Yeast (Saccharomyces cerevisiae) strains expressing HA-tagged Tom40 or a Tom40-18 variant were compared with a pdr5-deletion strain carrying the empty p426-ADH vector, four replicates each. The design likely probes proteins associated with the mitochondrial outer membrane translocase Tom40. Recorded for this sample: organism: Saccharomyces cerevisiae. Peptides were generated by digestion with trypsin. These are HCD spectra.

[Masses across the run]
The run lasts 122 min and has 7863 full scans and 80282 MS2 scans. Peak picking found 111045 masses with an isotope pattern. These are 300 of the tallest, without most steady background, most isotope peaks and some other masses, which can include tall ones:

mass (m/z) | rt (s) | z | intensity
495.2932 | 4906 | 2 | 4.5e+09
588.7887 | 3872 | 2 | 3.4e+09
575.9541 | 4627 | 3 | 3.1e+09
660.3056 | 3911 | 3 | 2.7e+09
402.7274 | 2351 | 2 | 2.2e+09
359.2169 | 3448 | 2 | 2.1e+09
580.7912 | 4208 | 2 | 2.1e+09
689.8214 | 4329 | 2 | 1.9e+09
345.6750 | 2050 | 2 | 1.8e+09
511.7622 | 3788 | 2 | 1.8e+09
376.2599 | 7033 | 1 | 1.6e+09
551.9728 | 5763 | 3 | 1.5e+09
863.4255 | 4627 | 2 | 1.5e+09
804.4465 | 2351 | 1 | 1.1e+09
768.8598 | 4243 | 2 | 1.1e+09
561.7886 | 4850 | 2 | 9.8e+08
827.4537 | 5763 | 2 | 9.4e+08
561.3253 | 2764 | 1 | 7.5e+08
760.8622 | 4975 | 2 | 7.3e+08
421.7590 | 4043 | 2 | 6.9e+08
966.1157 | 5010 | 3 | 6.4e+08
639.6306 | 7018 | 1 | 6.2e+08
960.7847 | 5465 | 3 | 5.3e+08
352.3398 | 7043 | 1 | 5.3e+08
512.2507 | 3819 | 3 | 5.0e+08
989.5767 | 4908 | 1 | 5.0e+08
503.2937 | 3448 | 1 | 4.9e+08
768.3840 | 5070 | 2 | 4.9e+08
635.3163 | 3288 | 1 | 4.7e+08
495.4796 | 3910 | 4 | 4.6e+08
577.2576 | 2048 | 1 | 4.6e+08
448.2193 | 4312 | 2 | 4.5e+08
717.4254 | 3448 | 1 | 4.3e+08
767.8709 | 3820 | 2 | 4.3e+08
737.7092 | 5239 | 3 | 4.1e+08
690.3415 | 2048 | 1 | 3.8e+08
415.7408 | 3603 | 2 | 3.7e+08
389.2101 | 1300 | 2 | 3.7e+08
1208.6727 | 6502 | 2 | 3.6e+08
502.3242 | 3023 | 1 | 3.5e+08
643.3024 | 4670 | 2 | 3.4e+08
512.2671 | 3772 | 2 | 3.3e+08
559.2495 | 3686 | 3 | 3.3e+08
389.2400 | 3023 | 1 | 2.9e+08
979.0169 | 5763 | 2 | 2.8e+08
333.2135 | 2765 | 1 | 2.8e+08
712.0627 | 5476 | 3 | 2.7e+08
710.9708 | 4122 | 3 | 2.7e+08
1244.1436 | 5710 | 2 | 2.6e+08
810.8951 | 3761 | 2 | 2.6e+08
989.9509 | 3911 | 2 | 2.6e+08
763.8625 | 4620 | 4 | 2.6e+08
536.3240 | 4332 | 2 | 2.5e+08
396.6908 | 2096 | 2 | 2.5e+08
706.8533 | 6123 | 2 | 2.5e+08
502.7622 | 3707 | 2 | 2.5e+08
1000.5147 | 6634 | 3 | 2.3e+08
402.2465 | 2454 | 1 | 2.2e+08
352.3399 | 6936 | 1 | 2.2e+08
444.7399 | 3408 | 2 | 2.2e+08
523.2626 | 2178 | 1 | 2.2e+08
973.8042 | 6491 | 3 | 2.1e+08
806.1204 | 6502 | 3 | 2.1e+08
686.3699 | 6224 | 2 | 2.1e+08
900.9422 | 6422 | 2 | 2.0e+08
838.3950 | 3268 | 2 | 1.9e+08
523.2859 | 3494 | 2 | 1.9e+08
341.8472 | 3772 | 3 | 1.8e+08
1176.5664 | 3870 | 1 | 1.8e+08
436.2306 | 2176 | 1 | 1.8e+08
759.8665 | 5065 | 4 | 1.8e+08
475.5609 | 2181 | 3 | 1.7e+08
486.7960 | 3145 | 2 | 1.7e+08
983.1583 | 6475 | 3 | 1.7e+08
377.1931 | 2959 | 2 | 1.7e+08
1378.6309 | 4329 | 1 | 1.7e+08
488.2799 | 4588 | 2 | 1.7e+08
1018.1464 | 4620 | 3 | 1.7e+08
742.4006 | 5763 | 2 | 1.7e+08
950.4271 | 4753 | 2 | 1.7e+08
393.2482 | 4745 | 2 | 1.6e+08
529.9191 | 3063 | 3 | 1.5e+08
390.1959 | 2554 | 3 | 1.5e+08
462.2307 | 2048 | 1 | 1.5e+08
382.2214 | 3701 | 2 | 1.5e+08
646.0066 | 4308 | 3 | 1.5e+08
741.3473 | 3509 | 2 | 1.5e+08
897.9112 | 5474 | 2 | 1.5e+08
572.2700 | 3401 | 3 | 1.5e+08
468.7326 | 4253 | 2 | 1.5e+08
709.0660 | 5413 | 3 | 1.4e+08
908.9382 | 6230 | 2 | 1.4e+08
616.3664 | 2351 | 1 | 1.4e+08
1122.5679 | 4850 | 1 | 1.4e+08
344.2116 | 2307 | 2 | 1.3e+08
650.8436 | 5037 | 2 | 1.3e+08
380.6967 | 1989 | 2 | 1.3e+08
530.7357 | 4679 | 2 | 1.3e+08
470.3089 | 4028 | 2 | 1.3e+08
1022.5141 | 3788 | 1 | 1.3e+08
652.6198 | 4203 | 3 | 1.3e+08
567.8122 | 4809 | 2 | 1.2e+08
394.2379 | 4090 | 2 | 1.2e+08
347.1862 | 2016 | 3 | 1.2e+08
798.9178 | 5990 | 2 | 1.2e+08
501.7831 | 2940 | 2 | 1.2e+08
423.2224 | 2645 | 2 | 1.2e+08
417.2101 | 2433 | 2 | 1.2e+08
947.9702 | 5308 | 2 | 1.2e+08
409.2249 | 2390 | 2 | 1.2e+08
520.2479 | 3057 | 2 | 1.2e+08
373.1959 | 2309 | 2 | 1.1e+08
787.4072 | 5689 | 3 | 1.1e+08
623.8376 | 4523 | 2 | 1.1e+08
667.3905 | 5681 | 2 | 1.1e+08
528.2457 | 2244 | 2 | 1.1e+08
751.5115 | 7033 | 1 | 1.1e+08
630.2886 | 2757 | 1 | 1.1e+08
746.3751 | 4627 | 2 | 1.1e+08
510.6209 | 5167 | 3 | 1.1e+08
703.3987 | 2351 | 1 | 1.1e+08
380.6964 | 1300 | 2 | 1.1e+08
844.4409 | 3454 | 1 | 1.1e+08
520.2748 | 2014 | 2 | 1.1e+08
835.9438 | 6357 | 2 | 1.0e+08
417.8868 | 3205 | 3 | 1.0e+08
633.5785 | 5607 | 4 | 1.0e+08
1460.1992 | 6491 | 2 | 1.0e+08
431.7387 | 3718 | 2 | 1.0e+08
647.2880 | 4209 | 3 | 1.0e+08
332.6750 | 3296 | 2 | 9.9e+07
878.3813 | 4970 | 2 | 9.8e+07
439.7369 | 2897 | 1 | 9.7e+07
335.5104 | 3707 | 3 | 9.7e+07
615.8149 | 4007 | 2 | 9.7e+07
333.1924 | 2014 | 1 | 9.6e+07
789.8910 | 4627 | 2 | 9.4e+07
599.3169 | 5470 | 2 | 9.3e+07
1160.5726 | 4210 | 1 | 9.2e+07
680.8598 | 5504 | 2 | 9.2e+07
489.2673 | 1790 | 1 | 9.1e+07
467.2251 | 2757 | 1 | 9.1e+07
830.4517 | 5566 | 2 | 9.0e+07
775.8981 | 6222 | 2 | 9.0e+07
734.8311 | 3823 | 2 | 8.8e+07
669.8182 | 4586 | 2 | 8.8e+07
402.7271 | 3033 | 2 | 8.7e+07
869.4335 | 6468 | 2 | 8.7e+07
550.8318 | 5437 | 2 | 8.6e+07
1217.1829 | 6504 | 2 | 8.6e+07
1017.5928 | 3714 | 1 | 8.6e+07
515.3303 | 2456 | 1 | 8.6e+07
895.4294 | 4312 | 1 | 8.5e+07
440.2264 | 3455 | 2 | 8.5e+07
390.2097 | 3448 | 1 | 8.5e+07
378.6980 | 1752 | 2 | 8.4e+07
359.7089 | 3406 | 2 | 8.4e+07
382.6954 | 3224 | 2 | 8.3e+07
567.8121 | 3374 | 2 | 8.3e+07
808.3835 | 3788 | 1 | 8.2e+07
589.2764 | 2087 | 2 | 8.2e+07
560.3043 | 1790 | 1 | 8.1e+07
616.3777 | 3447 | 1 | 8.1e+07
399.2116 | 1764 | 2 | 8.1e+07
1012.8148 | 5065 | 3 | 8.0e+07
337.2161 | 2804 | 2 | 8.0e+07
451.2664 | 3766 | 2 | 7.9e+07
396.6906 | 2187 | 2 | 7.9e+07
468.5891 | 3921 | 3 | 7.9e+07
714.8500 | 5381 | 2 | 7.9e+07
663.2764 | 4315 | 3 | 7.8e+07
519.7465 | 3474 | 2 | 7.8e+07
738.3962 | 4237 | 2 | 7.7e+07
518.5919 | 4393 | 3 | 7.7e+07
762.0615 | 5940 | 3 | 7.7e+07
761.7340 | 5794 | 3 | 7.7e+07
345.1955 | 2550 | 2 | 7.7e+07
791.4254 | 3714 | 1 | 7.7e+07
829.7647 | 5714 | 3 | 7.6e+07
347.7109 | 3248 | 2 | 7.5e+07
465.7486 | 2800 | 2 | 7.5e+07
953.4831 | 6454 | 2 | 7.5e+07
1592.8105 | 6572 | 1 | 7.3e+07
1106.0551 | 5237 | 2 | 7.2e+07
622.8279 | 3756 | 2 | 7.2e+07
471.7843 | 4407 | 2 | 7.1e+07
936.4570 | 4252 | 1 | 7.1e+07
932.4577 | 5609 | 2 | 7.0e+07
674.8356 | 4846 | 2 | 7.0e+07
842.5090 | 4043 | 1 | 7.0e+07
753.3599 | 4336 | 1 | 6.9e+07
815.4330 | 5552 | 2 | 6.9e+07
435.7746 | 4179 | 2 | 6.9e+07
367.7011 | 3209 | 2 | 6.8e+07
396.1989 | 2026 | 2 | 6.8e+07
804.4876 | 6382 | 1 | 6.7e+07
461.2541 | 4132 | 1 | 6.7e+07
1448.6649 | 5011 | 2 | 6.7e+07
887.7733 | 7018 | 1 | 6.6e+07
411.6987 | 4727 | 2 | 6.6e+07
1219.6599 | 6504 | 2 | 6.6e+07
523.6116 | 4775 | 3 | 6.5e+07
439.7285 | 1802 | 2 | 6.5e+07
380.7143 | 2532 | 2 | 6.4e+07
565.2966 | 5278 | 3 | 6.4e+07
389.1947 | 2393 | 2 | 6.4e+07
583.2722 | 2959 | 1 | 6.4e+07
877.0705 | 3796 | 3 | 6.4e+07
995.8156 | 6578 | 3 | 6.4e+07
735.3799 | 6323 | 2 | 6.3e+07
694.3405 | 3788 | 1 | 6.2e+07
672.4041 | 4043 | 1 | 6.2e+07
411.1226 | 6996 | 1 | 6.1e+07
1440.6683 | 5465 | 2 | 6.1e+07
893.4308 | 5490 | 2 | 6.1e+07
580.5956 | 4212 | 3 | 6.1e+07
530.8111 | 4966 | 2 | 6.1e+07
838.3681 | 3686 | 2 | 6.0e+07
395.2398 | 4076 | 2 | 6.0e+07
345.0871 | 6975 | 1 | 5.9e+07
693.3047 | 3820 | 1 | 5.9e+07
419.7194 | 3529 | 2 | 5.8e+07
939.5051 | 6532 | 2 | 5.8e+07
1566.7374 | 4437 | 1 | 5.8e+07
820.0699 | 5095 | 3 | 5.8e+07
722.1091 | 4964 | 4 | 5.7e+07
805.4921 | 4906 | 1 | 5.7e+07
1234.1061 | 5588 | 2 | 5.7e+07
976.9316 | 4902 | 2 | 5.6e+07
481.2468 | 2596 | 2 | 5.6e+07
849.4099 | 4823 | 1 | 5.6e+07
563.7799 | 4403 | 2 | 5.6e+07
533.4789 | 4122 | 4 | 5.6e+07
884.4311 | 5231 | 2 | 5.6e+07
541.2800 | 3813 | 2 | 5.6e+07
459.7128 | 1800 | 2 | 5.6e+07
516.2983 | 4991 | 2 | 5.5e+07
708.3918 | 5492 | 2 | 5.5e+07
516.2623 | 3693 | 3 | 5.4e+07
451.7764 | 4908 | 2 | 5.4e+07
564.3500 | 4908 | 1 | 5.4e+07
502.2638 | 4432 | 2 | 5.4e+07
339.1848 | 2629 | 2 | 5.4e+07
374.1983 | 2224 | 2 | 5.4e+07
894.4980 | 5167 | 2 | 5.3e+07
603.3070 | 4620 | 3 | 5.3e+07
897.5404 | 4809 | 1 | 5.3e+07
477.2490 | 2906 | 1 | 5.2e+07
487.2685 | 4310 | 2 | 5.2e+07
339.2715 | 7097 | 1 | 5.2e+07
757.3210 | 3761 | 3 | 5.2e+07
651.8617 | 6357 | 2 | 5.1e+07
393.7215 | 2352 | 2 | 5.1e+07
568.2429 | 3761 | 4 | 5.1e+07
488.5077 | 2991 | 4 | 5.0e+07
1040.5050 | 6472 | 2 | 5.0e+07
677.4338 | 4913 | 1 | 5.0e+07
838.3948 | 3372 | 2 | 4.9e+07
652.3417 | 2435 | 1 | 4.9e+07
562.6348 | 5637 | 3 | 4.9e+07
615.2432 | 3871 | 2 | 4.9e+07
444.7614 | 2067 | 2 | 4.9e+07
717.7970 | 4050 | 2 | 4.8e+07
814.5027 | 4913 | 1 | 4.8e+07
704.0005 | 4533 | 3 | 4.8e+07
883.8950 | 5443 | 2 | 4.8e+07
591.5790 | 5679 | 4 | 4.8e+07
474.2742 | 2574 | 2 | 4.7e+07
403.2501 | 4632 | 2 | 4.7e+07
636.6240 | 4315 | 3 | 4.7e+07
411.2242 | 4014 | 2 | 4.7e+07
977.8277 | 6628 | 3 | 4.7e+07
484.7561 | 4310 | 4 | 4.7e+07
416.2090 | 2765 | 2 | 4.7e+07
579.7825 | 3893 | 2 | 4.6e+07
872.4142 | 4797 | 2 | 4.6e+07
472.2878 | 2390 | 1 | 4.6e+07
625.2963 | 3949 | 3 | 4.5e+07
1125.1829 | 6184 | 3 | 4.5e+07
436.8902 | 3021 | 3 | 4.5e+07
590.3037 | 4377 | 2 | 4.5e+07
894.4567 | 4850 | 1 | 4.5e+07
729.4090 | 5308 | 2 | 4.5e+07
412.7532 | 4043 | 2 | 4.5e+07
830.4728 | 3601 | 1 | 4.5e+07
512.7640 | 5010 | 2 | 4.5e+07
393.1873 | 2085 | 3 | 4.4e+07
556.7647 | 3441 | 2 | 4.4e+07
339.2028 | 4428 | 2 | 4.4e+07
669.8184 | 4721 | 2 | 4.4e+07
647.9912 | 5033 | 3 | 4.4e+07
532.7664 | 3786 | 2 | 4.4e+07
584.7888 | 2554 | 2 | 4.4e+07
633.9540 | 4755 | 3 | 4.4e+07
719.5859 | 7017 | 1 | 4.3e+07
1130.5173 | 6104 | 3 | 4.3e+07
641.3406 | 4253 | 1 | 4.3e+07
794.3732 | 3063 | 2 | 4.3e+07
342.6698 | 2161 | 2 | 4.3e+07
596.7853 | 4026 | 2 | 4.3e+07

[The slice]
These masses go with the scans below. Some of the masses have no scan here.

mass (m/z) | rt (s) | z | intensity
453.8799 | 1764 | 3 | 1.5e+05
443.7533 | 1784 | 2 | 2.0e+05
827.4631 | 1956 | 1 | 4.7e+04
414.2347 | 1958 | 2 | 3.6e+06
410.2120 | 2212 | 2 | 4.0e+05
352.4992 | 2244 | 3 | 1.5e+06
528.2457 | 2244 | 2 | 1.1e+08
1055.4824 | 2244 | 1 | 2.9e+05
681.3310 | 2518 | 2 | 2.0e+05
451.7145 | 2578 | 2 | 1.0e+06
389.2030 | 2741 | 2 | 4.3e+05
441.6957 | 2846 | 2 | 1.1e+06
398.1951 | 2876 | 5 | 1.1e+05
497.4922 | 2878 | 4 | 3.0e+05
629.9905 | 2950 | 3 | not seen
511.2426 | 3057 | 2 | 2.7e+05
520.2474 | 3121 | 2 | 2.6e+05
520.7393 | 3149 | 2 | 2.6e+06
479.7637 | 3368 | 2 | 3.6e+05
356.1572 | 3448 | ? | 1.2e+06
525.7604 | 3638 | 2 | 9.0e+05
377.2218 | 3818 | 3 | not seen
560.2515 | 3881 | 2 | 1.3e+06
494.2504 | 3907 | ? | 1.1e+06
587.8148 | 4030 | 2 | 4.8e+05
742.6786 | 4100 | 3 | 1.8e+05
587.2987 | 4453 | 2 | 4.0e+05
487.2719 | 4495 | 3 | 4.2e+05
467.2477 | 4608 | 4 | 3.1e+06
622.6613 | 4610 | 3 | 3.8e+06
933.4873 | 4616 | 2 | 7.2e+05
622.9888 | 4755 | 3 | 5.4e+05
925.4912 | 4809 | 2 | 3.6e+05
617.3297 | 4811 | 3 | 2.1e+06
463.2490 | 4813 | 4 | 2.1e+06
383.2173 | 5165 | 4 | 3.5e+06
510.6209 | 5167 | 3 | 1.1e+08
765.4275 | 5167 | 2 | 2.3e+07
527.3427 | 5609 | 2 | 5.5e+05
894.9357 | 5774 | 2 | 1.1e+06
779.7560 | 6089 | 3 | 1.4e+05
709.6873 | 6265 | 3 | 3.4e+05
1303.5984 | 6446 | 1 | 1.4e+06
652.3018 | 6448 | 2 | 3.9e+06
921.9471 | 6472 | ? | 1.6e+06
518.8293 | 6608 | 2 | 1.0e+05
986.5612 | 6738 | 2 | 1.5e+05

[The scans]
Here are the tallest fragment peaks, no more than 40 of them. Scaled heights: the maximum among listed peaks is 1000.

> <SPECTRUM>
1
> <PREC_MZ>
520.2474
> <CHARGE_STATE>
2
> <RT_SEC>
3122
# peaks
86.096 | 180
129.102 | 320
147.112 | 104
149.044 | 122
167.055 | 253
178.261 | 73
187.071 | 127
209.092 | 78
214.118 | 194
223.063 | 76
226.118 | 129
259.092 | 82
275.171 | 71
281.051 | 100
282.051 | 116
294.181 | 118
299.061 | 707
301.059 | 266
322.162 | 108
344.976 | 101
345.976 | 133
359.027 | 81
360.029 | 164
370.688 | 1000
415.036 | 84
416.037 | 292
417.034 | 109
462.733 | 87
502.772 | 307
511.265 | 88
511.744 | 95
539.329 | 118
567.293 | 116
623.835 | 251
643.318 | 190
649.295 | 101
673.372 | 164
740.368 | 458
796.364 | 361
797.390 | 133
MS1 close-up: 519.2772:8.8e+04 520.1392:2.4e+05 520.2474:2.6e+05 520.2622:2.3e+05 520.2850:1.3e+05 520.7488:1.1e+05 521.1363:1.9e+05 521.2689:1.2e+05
Rank 1: DKFENMGAK, probability 90%
Fragment matches:
147.112 → y1
275.171 → y3
649.295 → y6
796.364 → y7
462.733 → y8^2+
129.102 → y1-18
226.118 → b2-18

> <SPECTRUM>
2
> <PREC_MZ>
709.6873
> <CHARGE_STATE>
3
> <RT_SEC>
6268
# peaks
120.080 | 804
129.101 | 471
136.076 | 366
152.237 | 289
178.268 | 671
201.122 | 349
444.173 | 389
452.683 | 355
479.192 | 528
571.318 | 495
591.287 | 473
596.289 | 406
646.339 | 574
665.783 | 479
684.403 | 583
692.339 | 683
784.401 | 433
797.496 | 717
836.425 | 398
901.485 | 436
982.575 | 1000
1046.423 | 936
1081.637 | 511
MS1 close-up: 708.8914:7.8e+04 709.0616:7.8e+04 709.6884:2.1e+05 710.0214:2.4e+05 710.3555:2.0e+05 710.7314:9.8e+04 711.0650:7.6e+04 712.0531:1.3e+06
Rank 1: HDDGSTGFSAAVNAILSSHLK, probability 90%
Fragment matches:
571.318 → y5
684.403 → y6
797.496 → y7
982.575 → y9
1081.637 → y10
452.683 → b9^2+
1046.423 → b11
665.783 → b14^2+
479.192 → b10-18^2+
201.122 → int(LS)
120.080 → imm(F)

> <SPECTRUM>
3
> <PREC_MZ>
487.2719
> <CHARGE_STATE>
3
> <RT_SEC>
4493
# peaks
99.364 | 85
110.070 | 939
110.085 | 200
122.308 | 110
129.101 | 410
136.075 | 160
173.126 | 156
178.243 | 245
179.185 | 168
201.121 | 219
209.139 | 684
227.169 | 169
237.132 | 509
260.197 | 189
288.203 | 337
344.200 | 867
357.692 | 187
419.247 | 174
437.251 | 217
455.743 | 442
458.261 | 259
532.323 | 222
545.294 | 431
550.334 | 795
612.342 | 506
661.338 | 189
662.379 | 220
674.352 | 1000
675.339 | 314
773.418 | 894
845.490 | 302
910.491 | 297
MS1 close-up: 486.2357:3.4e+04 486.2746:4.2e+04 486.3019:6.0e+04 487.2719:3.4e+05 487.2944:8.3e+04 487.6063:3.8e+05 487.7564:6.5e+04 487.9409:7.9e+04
Rank 1: HVSILHVEQELR, probability 99%
Fragment matches:
288.203 → y2
545.294 → y4
674.352 → y5
773.418 → y6
910.491 → y7
455.743 → y7^2+
612.342 → y10^2+
237.132 → b2
437.251 → b4
550.334 → b5
344.200 → b6^2+
458.261 → b8^2+
419.247 → b4-18
532.323 → b5-18
209.139 → a2
110.070 → imm(H)

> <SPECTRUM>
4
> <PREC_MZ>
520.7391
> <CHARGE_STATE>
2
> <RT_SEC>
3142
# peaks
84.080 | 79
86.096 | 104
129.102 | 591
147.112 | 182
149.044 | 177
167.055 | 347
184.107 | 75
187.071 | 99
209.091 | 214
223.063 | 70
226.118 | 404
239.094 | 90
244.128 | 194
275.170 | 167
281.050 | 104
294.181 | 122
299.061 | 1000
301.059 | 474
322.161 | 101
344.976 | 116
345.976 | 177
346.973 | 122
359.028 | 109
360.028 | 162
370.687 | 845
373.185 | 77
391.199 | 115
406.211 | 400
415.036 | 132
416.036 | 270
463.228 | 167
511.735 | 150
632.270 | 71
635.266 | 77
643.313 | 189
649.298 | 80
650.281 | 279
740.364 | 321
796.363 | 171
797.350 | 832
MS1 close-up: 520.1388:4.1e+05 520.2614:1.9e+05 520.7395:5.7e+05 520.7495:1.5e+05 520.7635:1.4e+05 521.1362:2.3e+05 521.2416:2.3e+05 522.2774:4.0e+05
Compared with scan 1, the neutral mass is about 0.98 Da heavier. Shared peaks include scan 1's y1 and y3. Shifted by that mass, divided by the ion's charge: scan 1's y6 to 650.281, y7 to 797.350, y8^2+ to 463.228.
Rank 1: DKFEN[Deamidated]MGAK, probability 99%
Fragment matches:
147.112 → y1
275.170 → y3
406.211 → y4
650.281 → y6
797.350 → y7
463.228 → y8^2+
244.128 → b2
391.199 → b3
635.266 → b5
129.102 → y1-18
632.270 → y6-18
226.118 → b2-18
373.185 → b3-18
511.735 → precursor-18^2+
84.080 → imm(K-17)

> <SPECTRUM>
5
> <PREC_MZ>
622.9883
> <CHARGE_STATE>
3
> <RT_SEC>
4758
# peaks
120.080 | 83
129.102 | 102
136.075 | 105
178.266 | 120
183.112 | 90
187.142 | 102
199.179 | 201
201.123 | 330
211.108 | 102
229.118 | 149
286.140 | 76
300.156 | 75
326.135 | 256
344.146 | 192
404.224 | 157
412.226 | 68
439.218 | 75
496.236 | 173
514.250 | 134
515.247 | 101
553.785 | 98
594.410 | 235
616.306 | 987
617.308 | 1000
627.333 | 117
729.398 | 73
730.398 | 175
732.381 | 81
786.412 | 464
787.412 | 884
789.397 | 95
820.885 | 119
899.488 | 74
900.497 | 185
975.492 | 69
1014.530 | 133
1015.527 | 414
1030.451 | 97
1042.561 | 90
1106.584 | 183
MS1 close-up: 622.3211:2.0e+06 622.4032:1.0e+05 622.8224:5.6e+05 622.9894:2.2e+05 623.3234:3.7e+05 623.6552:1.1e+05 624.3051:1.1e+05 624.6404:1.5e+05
Rank 1: unknown

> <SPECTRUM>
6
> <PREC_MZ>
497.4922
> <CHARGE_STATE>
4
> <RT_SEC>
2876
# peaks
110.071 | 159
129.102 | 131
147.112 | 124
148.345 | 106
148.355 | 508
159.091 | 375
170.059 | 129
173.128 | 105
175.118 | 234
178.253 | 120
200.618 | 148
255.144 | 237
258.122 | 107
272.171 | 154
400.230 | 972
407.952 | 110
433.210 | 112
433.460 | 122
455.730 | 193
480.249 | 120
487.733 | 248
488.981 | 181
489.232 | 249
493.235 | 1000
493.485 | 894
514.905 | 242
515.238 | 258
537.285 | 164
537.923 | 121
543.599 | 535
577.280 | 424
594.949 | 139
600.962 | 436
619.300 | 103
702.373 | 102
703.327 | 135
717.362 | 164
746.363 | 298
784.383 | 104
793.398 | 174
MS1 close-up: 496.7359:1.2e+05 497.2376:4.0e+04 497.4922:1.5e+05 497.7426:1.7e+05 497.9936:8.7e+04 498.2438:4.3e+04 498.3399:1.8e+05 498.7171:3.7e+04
Rank 1: WATHGRPEQVNC[+71.0371]HPQR, probability 90%
Fragment matches:
175.118 → y1
400.230 → y3
200.618 → y3^2+
537.285 → y4
746.363 → y12^2+
543.599 → y13^3+
407.952 → y13^4+
577.280 → y14^3+
433.210 → y14^4+
600.962 → y15^3+
258.122 → b2
493.235 → precursor-17^4+
110.071 → imm(H)
159.091 → imm(W)
433.460 → y14^4+ isotope
493.485 → precursor-17^4+ isotope

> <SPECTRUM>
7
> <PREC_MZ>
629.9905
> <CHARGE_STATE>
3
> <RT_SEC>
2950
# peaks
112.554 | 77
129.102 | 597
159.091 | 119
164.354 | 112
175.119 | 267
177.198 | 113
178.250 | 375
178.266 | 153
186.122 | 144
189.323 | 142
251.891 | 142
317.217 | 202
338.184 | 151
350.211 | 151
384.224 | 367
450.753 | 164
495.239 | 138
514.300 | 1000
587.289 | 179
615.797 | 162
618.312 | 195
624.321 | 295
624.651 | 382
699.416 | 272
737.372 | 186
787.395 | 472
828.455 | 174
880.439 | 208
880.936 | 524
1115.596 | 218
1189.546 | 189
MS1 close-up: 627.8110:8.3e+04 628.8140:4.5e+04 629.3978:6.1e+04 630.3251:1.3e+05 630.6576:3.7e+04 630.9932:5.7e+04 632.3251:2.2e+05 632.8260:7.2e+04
Rank 1: KWTNKDTDAEGKPLER, probability 99%
Fragment matches:
175.119 → y1
514.300 → y4
699.416 → y6
350.211 → y6^2+
828.455 → y7
615.797 → y11^2+
787.395 → y14^2+
880.439 → y15^2+
587.289 → y15^3+
495.239 → b8^2+
1189.546 → b10
624.321 → precursor-17^3+
186.122 → int(GK)
159.091 → imm(W)
624.651 → precursor-17^3+ isotope

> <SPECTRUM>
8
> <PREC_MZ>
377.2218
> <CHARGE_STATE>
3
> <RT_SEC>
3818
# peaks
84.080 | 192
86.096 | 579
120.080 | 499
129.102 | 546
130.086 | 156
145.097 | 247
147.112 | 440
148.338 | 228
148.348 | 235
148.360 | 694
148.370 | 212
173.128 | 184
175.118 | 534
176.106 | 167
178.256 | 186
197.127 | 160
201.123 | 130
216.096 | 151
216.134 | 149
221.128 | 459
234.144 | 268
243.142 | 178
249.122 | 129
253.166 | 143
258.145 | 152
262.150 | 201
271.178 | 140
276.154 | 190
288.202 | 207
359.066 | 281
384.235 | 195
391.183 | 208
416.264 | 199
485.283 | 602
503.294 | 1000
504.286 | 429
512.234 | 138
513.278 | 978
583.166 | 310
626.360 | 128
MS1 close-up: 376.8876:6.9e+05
Rank 1: unidentified

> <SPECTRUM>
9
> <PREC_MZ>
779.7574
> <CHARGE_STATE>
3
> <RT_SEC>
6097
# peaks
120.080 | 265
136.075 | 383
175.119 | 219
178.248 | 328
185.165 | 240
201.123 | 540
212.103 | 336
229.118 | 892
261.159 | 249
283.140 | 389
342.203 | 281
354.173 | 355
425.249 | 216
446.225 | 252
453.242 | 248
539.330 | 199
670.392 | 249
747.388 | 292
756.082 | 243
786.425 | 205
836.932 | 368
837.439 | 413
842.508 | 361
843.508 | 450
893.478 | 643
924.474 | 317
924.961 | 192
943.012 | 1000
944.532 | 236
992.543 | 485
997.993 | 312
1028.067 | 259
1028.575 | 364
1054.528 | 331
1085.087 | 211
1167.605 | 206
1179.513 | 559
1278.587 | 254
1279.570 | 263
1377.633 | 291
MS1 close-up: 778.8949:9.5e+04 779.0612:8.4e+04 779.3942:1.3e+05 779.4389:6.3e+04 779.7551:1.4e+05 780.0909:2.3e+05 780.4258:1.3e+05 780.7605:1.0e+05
Rank 1: APNAVVITFEKEDHTLGNLIR, probability 90%
Fragment matches:
175.119 → y1
1167.605 → y10
786.425 → y13^2+
836.932 → y14^2+
893.478 → y15^2+
943.012 → y16^2+
992.543 → y17^2+
1028.067 → y18^2+
1085.087 → y19^2+
756.082 → y20^3+
283.140 → b3
354.173 → b4
453.242 → b5
425.249 → a5
120.080 → imm(F)
837.439 → y14^2+ isotope
1028.575 → y18^2+ isotope

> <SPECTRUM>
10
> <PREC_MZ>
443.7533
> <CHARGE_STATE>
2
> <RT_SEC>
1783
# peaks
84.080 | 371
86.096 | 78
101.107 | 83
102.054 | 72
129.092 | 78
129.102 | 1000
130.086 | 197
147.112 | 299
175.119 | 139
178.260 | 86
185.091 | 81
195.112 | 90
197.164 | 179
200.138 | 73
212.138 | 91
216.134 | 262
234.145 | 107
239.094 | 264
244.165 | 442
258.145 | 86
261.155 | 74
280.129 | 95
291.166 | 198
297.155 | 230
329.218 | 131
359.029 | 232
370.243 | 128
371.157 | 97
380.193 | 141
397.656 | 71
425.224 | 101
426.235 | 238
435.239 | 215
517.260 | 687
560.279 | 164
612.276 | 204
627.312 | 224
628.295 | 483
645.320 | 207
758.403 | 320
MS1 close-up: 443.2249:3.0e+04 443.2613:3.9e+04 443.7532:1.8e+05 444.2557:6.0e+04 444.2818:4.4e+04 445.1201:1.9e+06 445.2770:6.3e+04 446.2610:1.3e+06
Rank 1: KIQPEGSK, probability 99%
Fragment matches:
147.112 → y1
234.145 → y2
291.166 → y3
517.260 → y5
645.320 → y6
758.403 → y7
370.243 → b3
129.102 → y1-18
130.086 → y1-17
216.134 → y2-18
627.312 → y6-18
628.295 → y6-17
101.107 → a1
435.239 → precursor-17^2+
371.157 → int(PEGS)
84.080 → imm(K-17)
86.096 → imm(L/I)
102.054 → imm(E)

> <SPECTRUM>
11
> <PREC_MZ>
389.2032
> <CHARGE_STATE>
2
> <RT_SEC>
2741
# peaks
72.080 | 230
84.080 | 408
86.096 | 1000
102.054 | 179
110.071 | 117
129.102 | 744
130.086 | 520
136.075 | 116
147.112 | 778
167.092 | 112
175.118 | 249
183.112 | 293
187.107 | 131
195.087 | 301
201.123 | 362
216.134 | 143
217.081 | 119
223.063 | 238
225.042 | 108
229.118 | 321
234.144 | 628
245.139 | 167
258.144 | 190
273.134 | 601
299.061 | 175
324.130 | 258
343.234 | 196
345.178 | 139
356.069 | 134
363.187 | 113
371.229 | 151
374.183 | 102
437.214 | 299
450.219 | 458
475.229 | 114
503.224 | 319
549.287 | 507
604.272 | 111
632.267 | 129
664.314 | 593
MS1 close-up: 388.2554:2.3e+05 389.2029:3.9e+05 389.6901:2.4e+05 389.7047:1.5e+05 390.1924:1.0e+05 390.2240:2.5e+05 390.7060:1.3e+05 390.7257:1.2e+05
Rank 1: LDVSESK, probability 99%
Fragment matches:
147.112 → y1
234.144 → y2
363.187 → y3
450.219 → y4
549.287 → y5
664.314 → y6
229.118 → b2
129.102 → y1-18
130.086 → y1-17
216.134 → y2-18
345.178 → y3-18
201.123 → a2
187.107 → int(VS)
217.081 → int(SE)
72.080 → imm(V)
84.080 → imm(K-17)
86.096 → imm(L/I)
102.054 → imm(E)

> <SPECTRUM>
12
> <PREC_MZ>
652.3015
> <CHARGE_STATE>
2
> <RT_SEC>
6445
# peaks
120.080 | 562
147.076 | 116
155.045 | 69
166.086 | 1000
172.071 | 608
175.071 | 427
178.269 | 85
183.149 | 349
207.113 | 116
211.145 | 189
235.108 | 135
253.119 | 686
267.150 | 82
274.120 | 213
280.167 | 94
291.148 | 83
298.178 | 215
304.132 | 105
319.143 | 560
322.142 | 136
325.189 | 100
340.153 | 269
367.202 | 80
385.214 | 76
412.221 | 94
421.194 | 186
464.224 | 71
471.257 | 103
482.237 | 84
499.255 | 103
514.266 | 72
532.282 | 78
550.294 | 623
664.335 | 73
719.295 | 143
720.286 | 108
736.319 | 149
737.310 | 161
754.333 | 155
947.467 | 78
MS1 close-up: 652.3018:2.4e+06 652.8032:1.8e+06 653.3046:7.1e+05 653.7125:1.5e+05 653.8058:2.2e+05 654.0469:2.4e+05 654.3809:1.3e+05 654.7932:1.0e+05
Rank 1: GNFFSSNPISSF, probability 99%
Fragment matches:
166.086 → y1
253.119 → y2
340.153 → y3
550.294 → y5
664.335 → y6
172.071 → b2
319.143 → b3
754.333 → b7
235.108 → y2-18
322.142 → y3-18
532.282 → y5-18
155.045 → b2-17
736.319 → b7-18
291.148 → a3
147.076 → int(SS-28)
175.071 → int(SS)
183.149 → int(PI-28)
211.145 → int(PI)
280.167 → int(PIS-18)
298.178 → int(PIS)
325.189 → int(NPI)
385.214 → int(PISS)
412.221 → int(SNPI)
120.080 → imm(F)

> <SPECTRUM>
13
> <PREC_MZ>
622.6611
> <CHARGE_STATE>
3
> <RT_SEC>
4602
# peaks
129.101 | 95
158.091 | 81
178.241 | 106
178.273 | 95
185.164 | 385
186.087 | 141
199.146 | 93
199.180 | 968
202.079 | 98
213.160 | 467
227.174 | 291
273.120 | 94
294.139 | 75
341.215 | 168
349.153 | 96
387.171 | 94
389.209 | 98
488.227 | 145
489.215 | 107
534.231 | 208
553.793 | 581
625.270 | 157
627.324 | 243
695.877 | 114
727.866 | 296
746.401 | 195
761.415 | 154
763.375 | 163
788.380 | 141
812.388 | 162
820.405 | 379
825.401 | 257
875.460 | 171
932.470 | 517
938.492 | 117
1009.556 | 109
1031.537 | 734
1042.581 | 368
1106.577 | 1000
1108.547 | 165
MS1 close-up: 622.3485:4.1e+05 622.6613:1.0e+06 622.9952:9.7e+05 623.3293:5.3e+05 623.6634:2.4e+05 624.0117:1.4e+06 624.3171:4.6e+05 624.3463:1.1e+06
Rank 1: LLNASNFPAITVHGHM[Oxidation]K, probability 99%
Fragment matches:
488.227 → y4
825.401 → y7
938.492 → y8
1106.577 → y10
553.793 → y10^2+
627.324 → y11^2+
727.866 → y13^2+
763.375 → y14^2+
820.405 → y15^2+
227.174 → b2
341.215 → b3
129.101 → y1-18
1042.581 → y10-64
199.180 → a2
158.091 → int(NA-28)
186.087 → int(NA)
273.120 → int(NAS)

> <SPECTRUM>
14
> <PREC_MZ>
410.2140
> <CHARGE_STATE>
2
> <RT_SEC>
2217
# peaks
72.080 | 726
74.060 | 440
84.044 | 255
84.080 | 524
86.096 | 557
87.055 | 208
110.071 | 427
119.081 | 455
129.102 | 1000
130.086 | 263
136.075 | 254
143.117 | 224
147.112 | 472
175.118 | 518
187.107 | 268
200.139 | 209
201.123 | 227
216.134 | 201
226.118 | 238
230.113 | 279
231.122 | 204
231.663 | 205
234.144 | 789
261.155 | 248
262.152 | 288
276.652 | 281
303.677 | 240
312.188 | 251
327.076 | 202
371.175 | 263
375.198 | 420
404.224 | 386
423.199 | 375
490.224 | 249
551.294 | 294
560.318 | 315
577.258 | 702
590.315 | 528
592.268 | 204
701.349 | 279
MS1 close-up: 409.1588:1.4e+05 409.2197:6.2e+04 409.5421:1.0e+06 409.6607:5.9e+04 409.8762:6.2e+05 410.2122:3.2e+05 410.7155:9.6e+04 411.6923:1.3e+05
Rank 1: TQNELSK, probability 80%
Fragment matches:
147.112 → y1
234.144 → y2
590.315 → y5
230.113 → b2
129.102 → y1-18
130.086 → y1-17
216.134 → y2-18
701.349 → y6-17
74.060 → a1
84.044 → imm(E-18)
84.080 → imm(K-17)
86.096 → imm(L/I)
87.055 → imm(N)

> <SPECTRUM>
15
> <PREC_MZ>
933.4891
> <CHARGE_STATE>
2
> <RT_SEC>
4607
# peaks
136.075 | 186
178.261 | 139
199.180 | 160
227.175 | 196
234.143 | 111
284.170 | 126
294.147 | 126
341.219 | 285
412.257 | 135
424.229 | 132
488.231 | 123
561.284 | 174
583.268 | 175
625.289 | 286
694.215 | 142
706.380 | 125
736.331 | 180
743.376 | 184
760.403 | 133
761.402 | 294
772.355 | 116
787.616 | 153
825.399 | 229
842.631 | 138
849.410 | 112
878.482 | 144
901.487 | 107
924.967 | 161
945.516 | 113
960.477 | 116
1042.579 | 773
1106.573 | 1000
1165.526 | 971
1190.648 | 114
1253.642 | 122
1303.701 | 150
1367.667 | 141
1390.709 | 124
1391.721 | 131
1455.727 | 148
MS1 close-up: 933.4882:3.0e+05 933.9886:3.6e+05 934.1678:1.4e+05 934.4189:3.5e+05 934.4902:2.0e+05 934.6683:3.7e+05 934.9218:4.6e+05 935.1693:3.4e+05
Same neutral mass as scan 13, in a different charge state and at about the same time. The peaks in common include scan 13's b2, b3, y4, y7 and y10.
Rank 1: LLNASNFPAITVHGHM[Oxidation]K, probability 99%
Fragment matches:
294.147 → y2
488.231 → y4
625.289 → y5
825.399 → y7
1106.573 → y10
1253.642 → y11
1367.667 → y12
227.175 → b2
341.219 → b3
412.257 → b4
760.403 → b7
424.229 → y4-64
761.402 → y7-64
1042.579 → y10-64
743.376 → b7-17
199.180 → a2
901.487 → precursor-64^2+
924.967 → precursor-17^2+

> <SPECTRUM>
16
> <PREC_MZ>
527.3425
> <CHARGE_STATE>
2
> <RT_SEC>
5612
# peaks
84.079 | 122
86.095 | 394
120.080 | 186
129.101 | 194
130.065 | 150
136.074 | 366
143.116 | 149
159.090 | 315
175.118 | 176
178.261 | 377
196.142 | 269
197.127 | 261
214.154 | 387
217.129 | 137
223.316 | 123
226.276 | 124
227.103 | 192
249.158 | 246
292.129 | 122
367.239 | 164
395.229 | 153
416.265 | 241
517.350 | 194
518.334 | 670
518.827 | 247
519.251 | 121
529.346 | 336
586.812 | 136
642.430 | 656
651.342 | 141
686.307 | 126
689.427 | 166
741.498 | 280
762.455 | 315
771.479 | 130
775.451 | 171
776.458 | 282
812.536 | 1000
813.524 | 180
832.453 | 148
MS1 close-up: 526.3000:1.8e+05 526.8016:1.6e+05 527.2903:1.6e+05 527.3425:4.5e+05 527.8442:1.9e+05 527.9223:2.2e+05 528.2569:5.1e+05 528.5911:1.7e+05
Rank 1: QIAVLLLQR, probability 99%
Fragment matches:
175.118 → y1
416.265 → y3
529.346 → y4
642.430 → y5
741.498 → y6
812.536 → y7
395.229 → b4-17
214.154 → a2
518.334 → precursor-18^2+
518.827 → precursor-17^2+
86.095 → imm(L/I)

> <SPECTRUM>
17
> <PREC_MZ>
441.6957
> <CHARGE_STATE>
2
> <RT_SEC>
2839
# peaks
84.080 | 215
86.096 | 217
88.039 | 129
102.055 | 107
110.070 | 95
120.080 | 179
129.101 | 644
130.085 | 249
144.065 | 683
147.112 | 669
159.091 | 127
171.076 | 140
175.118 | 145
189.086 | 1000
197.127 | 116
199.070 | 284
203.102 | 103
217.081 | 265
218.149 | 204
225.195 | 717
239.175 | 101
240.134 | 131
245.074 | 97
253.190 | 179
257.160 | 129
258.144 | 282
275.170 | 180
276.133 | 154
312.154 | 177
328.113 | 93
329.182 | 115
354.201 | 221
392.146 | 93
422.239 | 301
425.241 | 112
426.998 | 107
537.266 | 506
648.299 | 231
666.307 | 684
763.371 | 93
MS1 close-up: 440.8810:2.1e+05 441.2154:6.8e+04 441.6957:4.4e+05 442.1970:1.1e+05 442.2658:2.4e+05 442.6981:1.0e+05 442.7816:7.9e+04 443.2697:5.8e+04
Rank 1: DTEDFQK, probability 99%
Fragment matches:
147.112 → y1
275.170 → y2
422.239 → y3
537.266 → y4
666.307 → y5
217.081 → b2
129.101 → y1-18
130.085 → y1-17
257.160 → y2-18
258.144 → y2-17
648.299 → y5-18
199.070 → b2-18
328.113 → b3-18
88.039 → a1
189.086 → a2
245.074 → int(ED)
276.133 → int(FQ)
392.146 → int(EDF)
84.080 → imm(K-17)
102.055 → imm(E)
120.080 → imm(F)

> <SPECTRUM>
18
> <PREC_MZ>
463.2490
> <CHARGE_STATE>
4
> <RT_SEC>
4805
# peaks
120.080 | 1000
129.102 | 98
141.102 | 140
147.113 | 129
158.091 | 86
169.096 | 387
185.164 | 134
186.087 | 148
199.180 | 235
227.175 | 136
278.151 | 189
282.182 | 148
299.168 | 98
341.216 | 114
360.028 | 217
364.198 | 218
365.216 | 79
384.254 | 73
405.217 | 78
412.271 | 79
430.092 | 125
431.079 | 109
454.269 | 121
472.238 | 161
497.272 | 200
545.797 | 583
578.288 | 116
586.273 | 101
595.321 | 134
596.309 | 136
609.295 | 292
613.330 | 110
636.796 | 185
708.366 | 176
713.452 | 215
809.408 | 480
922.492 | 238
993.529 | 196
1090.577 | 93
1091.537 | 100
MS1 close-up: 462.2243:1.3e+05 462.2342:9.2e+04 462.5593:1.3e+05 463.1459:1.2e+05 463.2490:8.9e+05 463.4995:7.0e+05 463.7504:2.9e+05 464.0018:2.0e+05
Relative to scan 13, the neutral mass is about 15.99 Da lighter. The peaks in common include that scan's b2 and b3. Shifted by that mass, divided by the ion's charge: scan 13's y4 to 472.238, y7 to 809.408, y8 to 922.492, y10 to 1090.577, y10^2+ to 545.797.
Rank 1: LLNASNFPAITVHGHMK, probability 99%
Fragment matches:
147.113 → y1
278.151 → y2
472.238 → y4
609.295 → y5
708.366 → y6
809.408 → y7
922.492 → y8
993.529 → y9
497.272 → y9^2+
1090.577 → y10
545.797 → y10^2+
364.198 → y10^3+
227.175 → b2
341.216 → b3
613.330 → b6
129.102 → y1-18
595.321 → b6-18
596.309 → b6-17
199.180 → a2
141.102 → int(PA-28)
158.091 → int(NA-28)
169.096 → int(PA)
186.087 → int(NA)
282.182 → int(PAI)
299.168 → int(LNA)
120.080 → imm(F)

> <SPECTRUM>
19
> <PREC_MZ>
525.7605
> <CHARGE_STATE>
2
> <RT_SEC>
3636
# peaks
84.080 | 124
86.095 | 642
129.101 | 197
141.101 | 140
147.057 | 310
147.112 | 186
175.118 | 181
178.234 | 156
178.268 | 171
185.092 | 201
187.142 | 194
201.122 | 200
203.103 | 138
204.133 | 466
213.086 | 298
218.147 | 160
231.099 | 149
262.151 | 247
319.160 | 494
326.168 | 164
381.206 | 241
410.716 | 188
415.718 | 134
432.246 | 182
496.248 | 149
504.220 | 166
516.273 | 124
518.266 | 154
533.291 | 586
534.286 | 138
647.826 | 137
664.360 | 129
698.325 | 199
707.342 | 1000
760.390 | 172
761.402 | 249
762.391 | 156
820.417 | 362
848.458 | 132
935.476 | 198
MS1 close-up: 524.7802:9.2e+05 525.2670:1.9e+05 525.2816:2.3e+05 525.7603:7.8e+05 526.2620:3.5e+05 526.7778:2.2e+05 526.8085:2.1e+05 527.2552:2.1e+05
Rank 1: ETIC[+71.0371]TIDGK, probability 90%
Fragment matches:
147.112 → y1
204.133 → y2
319.160 → y3
432.246 → y4
533.291 → y5
707.342 → y6
820.417 → y7
410.716 → y7^2+
231.099 → b2
129.101 → y1-18
516.273 → y5-17
213.086 → b2-18
326.168 → b3-18
203.103 → a2
84.080 → imm(K-17)
86.095 → imm(L/I)

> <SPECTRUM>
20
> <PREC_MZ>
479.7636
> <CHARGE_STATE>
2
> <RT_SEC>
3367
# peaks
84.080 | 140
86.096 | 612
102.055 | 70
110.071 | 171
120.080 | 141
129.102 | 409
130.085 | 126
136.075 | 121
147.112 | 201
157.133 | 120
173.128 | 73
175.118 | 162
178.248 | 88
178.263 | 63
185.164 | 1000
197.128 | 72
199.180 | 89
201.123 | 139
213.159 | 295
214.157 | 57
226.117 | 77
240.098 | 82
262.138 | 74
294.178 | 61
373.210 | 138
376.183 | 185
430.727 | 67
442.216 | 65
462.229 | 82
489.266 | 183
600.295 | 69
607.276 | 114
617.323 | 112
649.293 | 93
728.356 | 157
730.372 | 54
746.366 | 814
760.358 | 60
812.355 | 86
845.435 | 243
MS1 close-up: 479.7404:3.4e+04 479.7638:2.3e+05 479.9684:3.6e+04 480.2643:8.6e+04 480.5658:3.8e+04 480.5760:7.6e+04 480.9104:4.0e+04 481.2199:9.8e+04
Rank 1: LVEQLNDK, probability 99%
Fragment matches:
147.112 → y1
262.138 → y2
376.183 → y3
489.266 → y4
617.323 → y5
746.366 → y6
845.435 → y7
213.159 → b2
129.102 → y1-18
130.085 → y1-17
600.295 → y5-17
728.356 → y6-18
185.164 → a2
84.080 → imm(K-17)
86.096 → imm(L/I)
102.055 → imm(E)

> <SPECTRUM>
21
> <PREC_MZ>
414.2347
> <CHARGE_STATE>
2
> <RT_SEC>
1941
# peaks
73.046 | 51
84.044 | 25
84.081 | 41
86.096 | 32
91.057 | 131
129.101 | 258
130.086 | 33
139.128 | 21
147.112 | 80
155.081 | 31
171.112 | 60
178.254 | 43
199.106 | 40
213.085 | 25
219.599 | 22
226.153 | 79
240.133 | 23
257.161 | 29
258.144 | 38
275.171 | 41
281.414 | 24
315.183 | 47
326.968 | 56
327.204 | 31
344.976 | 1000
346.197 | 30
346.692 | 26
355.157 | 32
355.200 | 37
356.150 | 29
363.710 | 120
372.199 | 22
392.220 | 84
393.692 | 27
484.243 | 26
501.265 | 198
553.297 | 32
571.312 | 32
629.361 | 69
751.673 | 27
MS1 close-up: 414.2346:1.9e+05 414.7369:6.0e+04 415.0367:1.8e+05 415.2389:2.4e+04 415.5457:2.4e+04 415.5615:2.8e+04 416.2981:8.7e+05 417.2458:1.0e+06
Rank 1: TPKPEQK, probability 98%
Fragment matches:
147.112 → y1
275.171 → y2
501.265 → y4
629.361 → y5
315.183 → y5^2+
363.710 → y6^2+
199.106 → b2
327.204 → b3
553.297 → b5
129.101 → y1-18
130.086 → y1-17
257.161 → y2-18
258.144 → y2-17
484.243 → y4-17
355.200 → y6-17^2+
171.112 → a2
84.044 → imm(E-18)
84.081 → imm(K-17)

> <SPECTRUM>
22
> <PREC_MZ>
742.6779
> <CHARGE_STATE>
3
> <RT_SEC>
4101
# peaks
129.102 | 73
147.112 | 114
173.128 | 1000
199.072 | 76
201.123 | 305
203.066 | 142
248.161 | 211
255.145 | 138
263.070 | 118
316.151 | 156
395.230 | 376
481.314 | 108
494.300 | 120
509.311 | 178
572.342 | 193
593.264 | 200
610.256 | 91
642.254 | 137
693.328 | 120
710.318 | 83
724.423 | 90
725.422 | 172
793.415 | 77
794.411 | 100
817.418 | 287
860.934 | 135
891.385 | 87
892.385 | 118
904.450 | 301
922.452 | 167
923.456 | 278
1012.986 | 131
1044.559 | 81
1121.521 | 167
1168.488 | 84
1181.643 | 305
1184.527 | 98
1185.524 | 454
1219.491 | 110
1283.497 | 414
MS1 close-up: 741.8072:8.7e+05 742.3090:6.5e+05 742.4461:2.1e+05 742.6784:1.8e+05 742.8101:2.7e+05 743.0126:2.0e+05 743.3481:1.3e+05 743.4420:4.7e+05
Rank 1: SDSESSPMSHPNLNLQQQAR, probability 90%
Fragment matches:
1181.643 → y10
817.418 → y14^2+
860.934 → y15^2+
904.450 → y16^2+
203.066 → b2

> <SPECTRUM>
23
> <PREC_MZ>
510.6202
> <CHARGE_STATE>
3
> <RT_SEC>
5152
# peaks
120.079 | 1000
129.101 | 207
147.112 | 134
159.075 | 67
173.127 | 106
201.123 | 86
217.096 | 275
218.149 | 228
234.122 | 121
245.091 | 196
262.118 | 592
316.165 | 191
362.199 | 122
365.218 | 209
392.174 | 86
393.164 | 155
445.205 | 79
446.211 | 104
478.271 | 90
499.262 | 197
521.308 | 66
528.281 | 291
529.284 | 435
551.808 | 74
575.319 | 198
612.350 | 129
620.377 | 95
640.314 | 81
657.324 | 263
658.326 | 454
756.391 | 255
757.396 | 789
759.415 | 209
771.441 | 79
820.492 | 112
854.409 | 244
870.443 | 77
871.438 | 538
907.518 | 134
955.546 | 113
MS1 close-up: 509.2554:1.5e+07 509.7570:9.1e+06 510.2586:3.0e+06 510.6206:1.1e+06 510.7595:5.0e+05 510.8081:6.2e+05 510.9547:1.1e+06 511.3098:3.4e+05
Rank 1: DAIKFPVFIHSQK, probability 99%
Fragment matches:
147.112 → y1
362.199 → y3
499.262 → y4
612.350 → y5
759.415 → y6
955.546 → y8
478.271 → y8^2+
551.808 → y9^2+
575.319 → b5
771.441 → b7
129.101 → y1-18
159.075 → a2
120.079 → imm(F)

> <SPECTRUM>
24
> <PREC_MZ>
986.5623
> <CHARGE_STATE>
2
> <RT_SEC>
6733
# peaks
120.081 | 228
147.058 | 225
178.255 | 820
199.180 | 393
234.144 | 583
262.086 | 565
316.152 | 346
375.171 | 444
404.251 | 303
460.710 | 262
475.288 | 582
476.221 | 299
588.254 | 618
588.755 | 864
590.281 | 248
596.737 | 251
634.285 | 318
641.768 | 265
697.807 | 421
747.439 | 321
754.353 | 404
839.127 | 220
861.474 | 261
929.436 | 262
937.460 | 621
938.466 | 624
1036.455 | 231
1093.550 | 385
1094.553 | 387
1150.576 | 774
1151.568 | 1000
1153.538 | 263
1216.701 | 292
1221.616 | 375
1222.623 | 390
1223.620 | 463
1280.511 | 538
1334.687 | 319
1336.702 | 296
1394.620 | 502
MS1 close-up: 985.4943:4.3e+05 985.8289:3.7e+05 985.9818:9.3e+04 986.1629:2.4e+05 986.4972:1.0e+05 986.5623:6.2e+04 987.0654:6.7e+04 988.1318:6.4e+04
Rank 1: LITEWLELINPQYLVK, probability 60%
Fragment matches:
747.439 → y6
861.474 → y7
1216.701 → y10
199.180 → a2

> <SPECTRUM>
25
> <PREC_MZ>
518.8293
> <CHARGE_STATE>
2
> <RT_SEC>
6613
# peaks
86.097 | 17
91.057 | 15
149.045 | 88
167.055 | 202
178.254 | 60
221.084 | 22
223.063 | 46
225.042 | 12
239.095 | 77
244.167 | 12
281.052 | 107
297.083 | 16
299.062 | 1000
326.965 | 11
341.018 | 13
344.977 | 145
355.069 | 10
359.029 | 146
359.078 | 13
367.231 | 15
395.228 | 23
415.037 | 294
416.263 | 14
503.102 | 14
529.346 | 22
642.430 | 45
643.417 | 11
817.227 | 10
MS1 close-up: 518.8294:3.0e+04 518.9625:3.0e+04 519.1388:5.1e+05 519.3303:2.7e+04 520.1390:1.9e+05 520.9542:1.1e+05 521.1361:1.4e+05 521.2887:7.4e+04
Relative to scan 16, this peptide measures about 17.03 Da lighter. The peaks in common include scan 16's y3, y4 and y5.
Rank 1: [Gln->pyro-Glu]-QIAVLLLQR, probability 90%
Fragment matches:
416.263 → y3
529.346 → y4
642.430 → y5
395.228 → b4
367.231 → a4
86.097 → imm(L/I)

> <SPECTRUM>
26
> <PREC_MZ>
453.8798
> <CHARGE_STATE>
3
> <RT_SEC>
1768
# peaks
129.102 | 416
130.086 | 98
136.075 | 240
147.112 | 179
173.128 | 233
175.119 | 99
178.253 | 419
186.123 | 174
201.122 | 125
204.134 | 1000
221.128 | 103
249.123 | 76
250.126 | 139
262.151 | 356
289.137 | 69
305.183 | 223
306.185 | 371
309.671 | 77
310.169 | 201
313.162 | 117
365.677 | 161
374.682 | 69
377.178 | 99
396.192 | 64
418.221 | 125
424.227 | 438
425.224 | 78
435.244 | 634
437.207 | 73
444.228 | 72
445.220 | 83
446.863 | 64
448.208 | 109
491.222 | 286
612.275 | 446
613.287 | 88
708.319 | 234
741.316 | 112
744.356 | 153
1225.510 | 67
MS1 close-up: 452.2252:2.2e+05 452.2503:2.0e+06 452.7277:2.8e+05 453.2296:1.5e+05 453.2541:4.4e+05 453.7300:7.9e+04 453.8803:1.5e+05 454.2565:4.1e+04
Rank 1: [Acetyl]-RNPSDEKNDSR, probability 75%
Fragment matches:
175.119 → y1
262.151 → y2
377.178 → y3
491.222 → y4
374.682 → y6^2+
313.162 → b2
612.275 → b5
741.316 → b6
365.677 → y6-18^2+
448.208 → precursor-17^3+

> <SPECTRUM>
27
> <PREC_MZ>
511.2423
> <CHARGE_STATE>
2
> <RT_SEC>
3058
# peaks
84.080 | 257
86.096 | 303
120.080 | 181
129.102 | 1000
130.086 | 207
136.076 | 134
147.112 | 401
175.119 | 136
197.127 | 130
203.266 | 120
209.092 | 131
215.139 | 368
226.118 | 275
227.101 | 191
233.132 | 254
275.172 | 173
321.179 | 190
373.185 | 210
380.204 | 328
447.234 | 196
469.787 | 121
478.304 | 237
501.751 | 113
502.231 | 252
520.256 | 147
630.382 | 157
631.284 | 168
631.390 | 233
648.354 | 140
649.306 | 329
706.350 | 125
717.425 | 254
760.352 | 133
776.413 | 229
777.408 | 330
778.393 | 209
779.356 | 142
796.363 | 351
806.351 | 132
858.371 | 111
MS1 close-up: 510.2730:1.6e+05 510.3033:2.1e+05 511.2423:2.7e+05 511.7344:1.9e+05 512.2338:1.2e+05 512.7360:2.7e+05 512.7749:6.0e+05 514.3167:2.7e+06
Against scan 1, the neutral mass is about 18.01 Da lighter. The peaks in common include that scan's y1, y3, y6 and y7.
Rank 1: D[Dehydrated]KFENMGAK, probability 90%
Fragment matches:
147.112 → y1
275.172 → y3
520.256 → y5
649.306 → y6
796.363 → y7
226.118 → b2
373.185 → b3
502.231 → b4
129.102 → y1-18
130.086 → y1-17
631.284 → y6-18
209.092 → b2-17
84.080 → imm(K-17)
120.080 → imm(F)

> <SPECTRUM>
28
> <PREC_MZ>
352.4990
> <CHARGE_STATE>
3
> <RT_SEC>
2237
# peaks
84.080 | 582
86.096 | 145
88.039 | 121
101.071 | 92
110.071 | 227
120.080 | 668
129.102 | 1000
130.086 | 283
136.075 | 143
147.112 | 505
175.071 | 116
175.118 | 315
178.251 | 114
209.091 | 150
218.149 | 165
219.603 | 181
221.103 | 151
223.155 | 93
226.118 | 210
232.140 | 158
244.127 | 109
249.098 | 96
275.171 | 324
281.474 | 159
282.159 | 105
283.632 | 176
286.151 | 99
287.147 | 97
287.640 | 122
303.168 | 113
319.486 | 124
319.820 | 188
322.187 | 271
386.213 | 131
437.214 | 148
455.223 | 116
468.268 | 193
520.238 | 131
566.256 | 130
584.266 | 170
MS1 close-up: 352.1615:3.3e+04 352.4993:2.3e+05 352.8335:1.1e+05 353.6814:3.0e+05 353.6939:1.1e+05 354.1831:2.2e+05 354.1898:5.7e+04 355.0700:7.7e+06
Against scan 4, the neutral mass is about 15.01 Da heavier. Shared peaks include that scan's b2, y1 and y3.
Rank 1: DKFENM[Oxidation]GAK, probability 99%
Fragment matches:
147.112 → y1
218.149 → y2
275.171 → y3
244.127 → b2
520.238 → b4
129.102 → y1-18
130.086 → y1-17
226.118 → b2-18
88.039 → a1
84.080 → imm(K-17)
120.080 → imm(F)

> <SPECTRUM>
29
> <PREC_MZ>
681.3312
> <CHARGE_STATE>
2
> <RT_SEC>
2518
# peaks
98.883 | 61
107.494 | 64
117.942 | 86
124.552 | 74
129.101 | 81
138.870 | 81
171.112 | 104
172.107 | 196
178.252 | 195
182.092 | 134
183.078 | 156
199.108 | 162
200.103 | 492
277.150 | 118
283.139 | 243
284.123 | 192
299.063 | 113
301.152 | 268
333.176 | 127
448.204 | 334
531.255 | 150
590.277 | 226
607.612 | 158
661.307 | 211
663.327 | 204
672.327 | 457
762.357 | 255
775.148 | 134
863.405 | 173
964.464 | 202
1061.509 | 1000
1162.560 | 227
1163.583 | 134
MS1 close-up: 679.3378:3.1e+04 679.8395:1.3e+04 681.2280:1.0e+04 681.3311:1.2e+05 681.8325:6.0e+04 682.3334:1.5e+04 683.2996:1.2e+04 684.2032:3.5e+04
Rank 1: QATPTTTAAAN[Deamidated]GEK, probability 99%
Fragment matches:
333.176 → y3
448.204 → y4
590.277 → y6
661.307 → y7
762.357 → y8
863.405 → y9
964.464 → y10
1061.509 → y11
531.255 → y11^2+
1162.560 → y12
200.103 → b2
301.152 → b3
129.101 → y1-18
182.092 → b2-18
183.078 → b2-17
283.139 → b3-18
284.123 → b3-17
172.107 → a2
672.327 → precursor-18^2+
171.112 → int(TP-28)
199.108 → int(TP)

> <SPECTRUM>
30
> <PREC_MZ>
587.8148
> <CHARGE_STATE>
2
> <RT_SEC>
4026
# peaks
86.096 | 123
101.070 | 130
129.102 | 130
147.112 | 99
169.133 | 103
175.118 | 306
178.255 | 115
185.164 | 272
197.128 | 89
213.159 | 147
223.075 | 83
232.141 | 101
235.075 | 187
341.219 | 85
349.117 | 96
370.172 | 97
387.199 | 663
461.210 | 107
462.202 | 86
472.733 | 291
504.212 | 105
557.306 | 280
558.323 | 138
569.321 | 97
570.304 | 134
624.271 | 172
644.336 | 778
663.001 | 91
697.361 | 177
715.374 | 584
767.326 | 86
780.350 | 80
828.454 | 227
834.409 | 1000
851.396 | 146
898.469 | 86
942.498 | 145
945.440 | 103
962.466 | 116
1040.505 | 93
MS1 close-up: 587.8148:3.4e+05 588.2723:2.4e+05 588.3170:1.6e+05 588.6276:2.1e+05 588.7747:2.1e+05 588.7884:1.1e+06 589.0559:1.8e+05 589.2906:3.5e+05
Rank 1: VIQPIYNDGR, probability 99%
Fragment matches:
175.118 → y1
232.141 → y2
461.210 → y4
624.271 → y5
834.409 → y7
962.466 → y8
213.159 → b2
341.219 → b3
828.454 → b7
945.440 → y8-17
472.733 → y8-18^2+
185.164 → a2
86.096 → imm(L/I)
101.070 → imm(Q)

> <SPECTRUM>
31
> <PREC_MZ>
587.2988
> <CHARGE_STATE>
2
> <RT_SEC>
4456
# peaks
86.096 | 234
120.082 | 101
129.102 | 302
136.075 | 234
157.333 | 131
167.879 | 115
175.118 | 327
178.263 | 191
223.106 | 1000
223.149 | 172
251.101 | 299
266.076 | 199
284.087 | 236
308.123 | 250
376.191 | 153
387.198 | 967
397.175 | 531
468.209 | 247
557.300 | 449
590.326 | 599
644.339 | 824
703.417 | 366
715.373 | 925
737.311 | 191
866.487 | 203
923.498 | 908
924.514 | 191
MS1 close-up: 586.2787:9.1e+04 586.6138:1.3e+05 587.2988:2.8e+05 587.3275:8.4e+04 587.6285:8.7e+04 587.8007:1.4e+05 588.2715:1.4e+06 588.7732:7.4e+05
Rank 1: SYGYLTVTNR, probability 99%
Fragment matches:
175.118 → y1
590.326 → y5
703.417 → y6
866.487 → y7
923.498 → y8
251.101 → b2
308.123 → b3
223.106 → a2
86.096 → imm(L/I)
136.075 → imm(Y)

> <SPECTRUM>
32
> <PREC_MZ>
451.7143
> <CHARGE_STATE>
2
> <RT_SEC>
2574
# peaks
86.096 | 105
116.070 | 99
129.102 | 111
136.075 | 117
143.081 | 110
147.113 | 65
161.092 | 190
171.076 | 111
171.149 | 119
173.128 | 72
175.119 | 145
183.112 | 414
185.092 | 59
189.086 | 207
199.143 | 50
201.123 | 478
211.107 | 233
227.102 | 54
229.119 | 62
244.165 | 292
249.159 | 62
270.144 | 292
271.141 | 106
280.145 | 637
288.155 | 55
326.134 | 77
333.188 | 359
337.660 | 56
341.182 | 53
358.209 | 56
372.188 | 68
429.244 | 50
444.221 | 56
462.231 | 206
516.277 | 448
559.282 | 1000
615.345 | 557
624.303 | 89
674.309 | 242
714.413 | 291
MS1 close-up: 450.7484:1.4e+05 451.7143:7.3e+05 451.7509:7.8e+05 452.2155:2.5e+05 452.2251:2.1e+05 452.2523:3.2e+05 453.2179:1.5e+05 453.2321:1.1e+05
Rank 1: EVDPEGTR, probability 99%
Fragment matches:
175.119 → y1
333.188 → y3
462.231 → y4
559.282 → y5
280.145 → y5^2+
674.309 → y6
337.660 → y6^2+
229.119 → b2
444.221 → y4-18
271.141 → y5-18^2+
211.107 → b2-18
326.134 → b3-18
201.123 → a2
227.102 → int(PE)
Likely also present: STVVSANPK, 2+, precursor 451.75. Ions: y1 147.113, b2 189.086, y2 244.165, b3 288.155, y3 358.209, y4 429.244, y5 516.277, y6 615.345, y7 714.413

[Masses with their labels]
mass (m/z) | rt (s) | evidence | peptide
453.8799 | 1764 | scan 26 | [Acetyl]-RNPSDEKNDSR (uncertain)
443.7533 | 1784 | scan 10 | KIQPEGSK
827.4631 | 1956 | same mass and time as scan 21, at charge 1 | TPKPEQK
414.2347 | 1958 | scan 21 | TPKPEQK
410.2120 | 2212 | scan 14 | TQNELSK (uncertain)
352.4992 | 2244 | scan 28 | DKFENM[Oxidation]GAK
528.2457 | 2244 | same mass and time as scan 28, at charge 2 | DKFENM[Oxidation]GAK
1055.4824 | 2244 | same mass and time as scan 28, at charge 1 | DKFENM[Oxidation]GAK
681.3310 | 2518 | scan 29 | QATPTTTAAAN[Deamidated]GEK
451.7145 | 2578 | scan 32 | EVDPEGTR
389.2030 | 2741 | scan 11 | LDVSESK
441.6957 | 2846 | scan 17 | DTEDFQK
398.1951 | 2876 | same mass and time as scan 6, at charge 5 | WATHGRPEQVNC[+71.0371]HPQR
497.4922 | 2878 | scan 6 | WATHGRPEQVNC[+71.0371]HPQR
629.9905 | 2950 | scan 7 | KWTNKDTDAEGKPLER
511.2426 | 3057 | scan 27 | D[Dehydrated]KFENMGAK
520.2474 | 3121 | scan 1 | DKFENMGAK
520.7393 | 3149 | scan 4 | DKFEN[Deamidated]MGAK
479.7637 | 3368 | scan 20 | LVEQLNDK
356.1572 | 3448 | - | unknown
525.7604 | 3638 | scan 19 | ETIC[+71.0371]TIDGK
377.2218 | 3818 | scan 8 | unknown
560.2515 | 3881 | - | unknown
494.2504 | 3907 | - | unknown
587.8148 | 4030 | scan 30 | VIQPIYNDGR
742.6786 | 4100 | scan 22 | SDSESSPMSHPNLNLQQQAR
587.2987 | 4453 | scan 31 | SYGYLTVTNR
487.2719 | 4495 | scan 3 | HVSILHVEQELR
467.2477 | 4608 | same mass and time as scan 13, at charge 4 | LLNASNFPAITVHGHM[Oxidation]K
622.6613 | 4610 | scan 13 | LLNASNFPAITVHGHM[Oxidation]K
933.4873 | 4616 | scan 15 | LLNASNFPAITVHGHM[Oxidation]K
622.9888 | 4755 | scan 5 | unknown
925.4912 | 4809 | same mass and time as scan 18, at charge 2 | LLNASNFPAITVHGHMK
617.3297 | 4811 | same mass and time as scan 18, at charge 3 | LLNASNFPAITVHGHMK
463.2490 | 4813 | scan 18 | LLNASNFPAITVHGHMK
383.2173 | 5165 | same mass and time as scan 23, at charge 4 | DAIKFPVFIHSQK
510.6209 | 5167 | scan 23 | DAIKFPVFIHSQK
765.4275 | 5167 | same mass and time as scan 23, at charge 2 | DAIKFPVFIHSQK
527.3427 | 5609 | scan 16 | QIAVLLLQR
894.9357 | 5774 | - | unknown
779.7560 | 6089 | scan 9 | APNAVVITFEKEDHTLGNLIR
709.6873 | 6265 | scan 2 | HDDGSTGFSAAVNAILSSHLK
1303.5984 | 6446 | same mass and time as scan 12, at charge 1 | GNFFSSNPISSF
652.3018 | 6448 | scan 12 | GNFFSSNPISSF
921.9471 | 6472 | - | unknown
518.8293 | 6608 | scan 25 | [Gln->pyro-Glu]-QIAVLLLQR
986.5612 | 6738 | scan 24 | LITEWLELINPQYLVK (uncertain)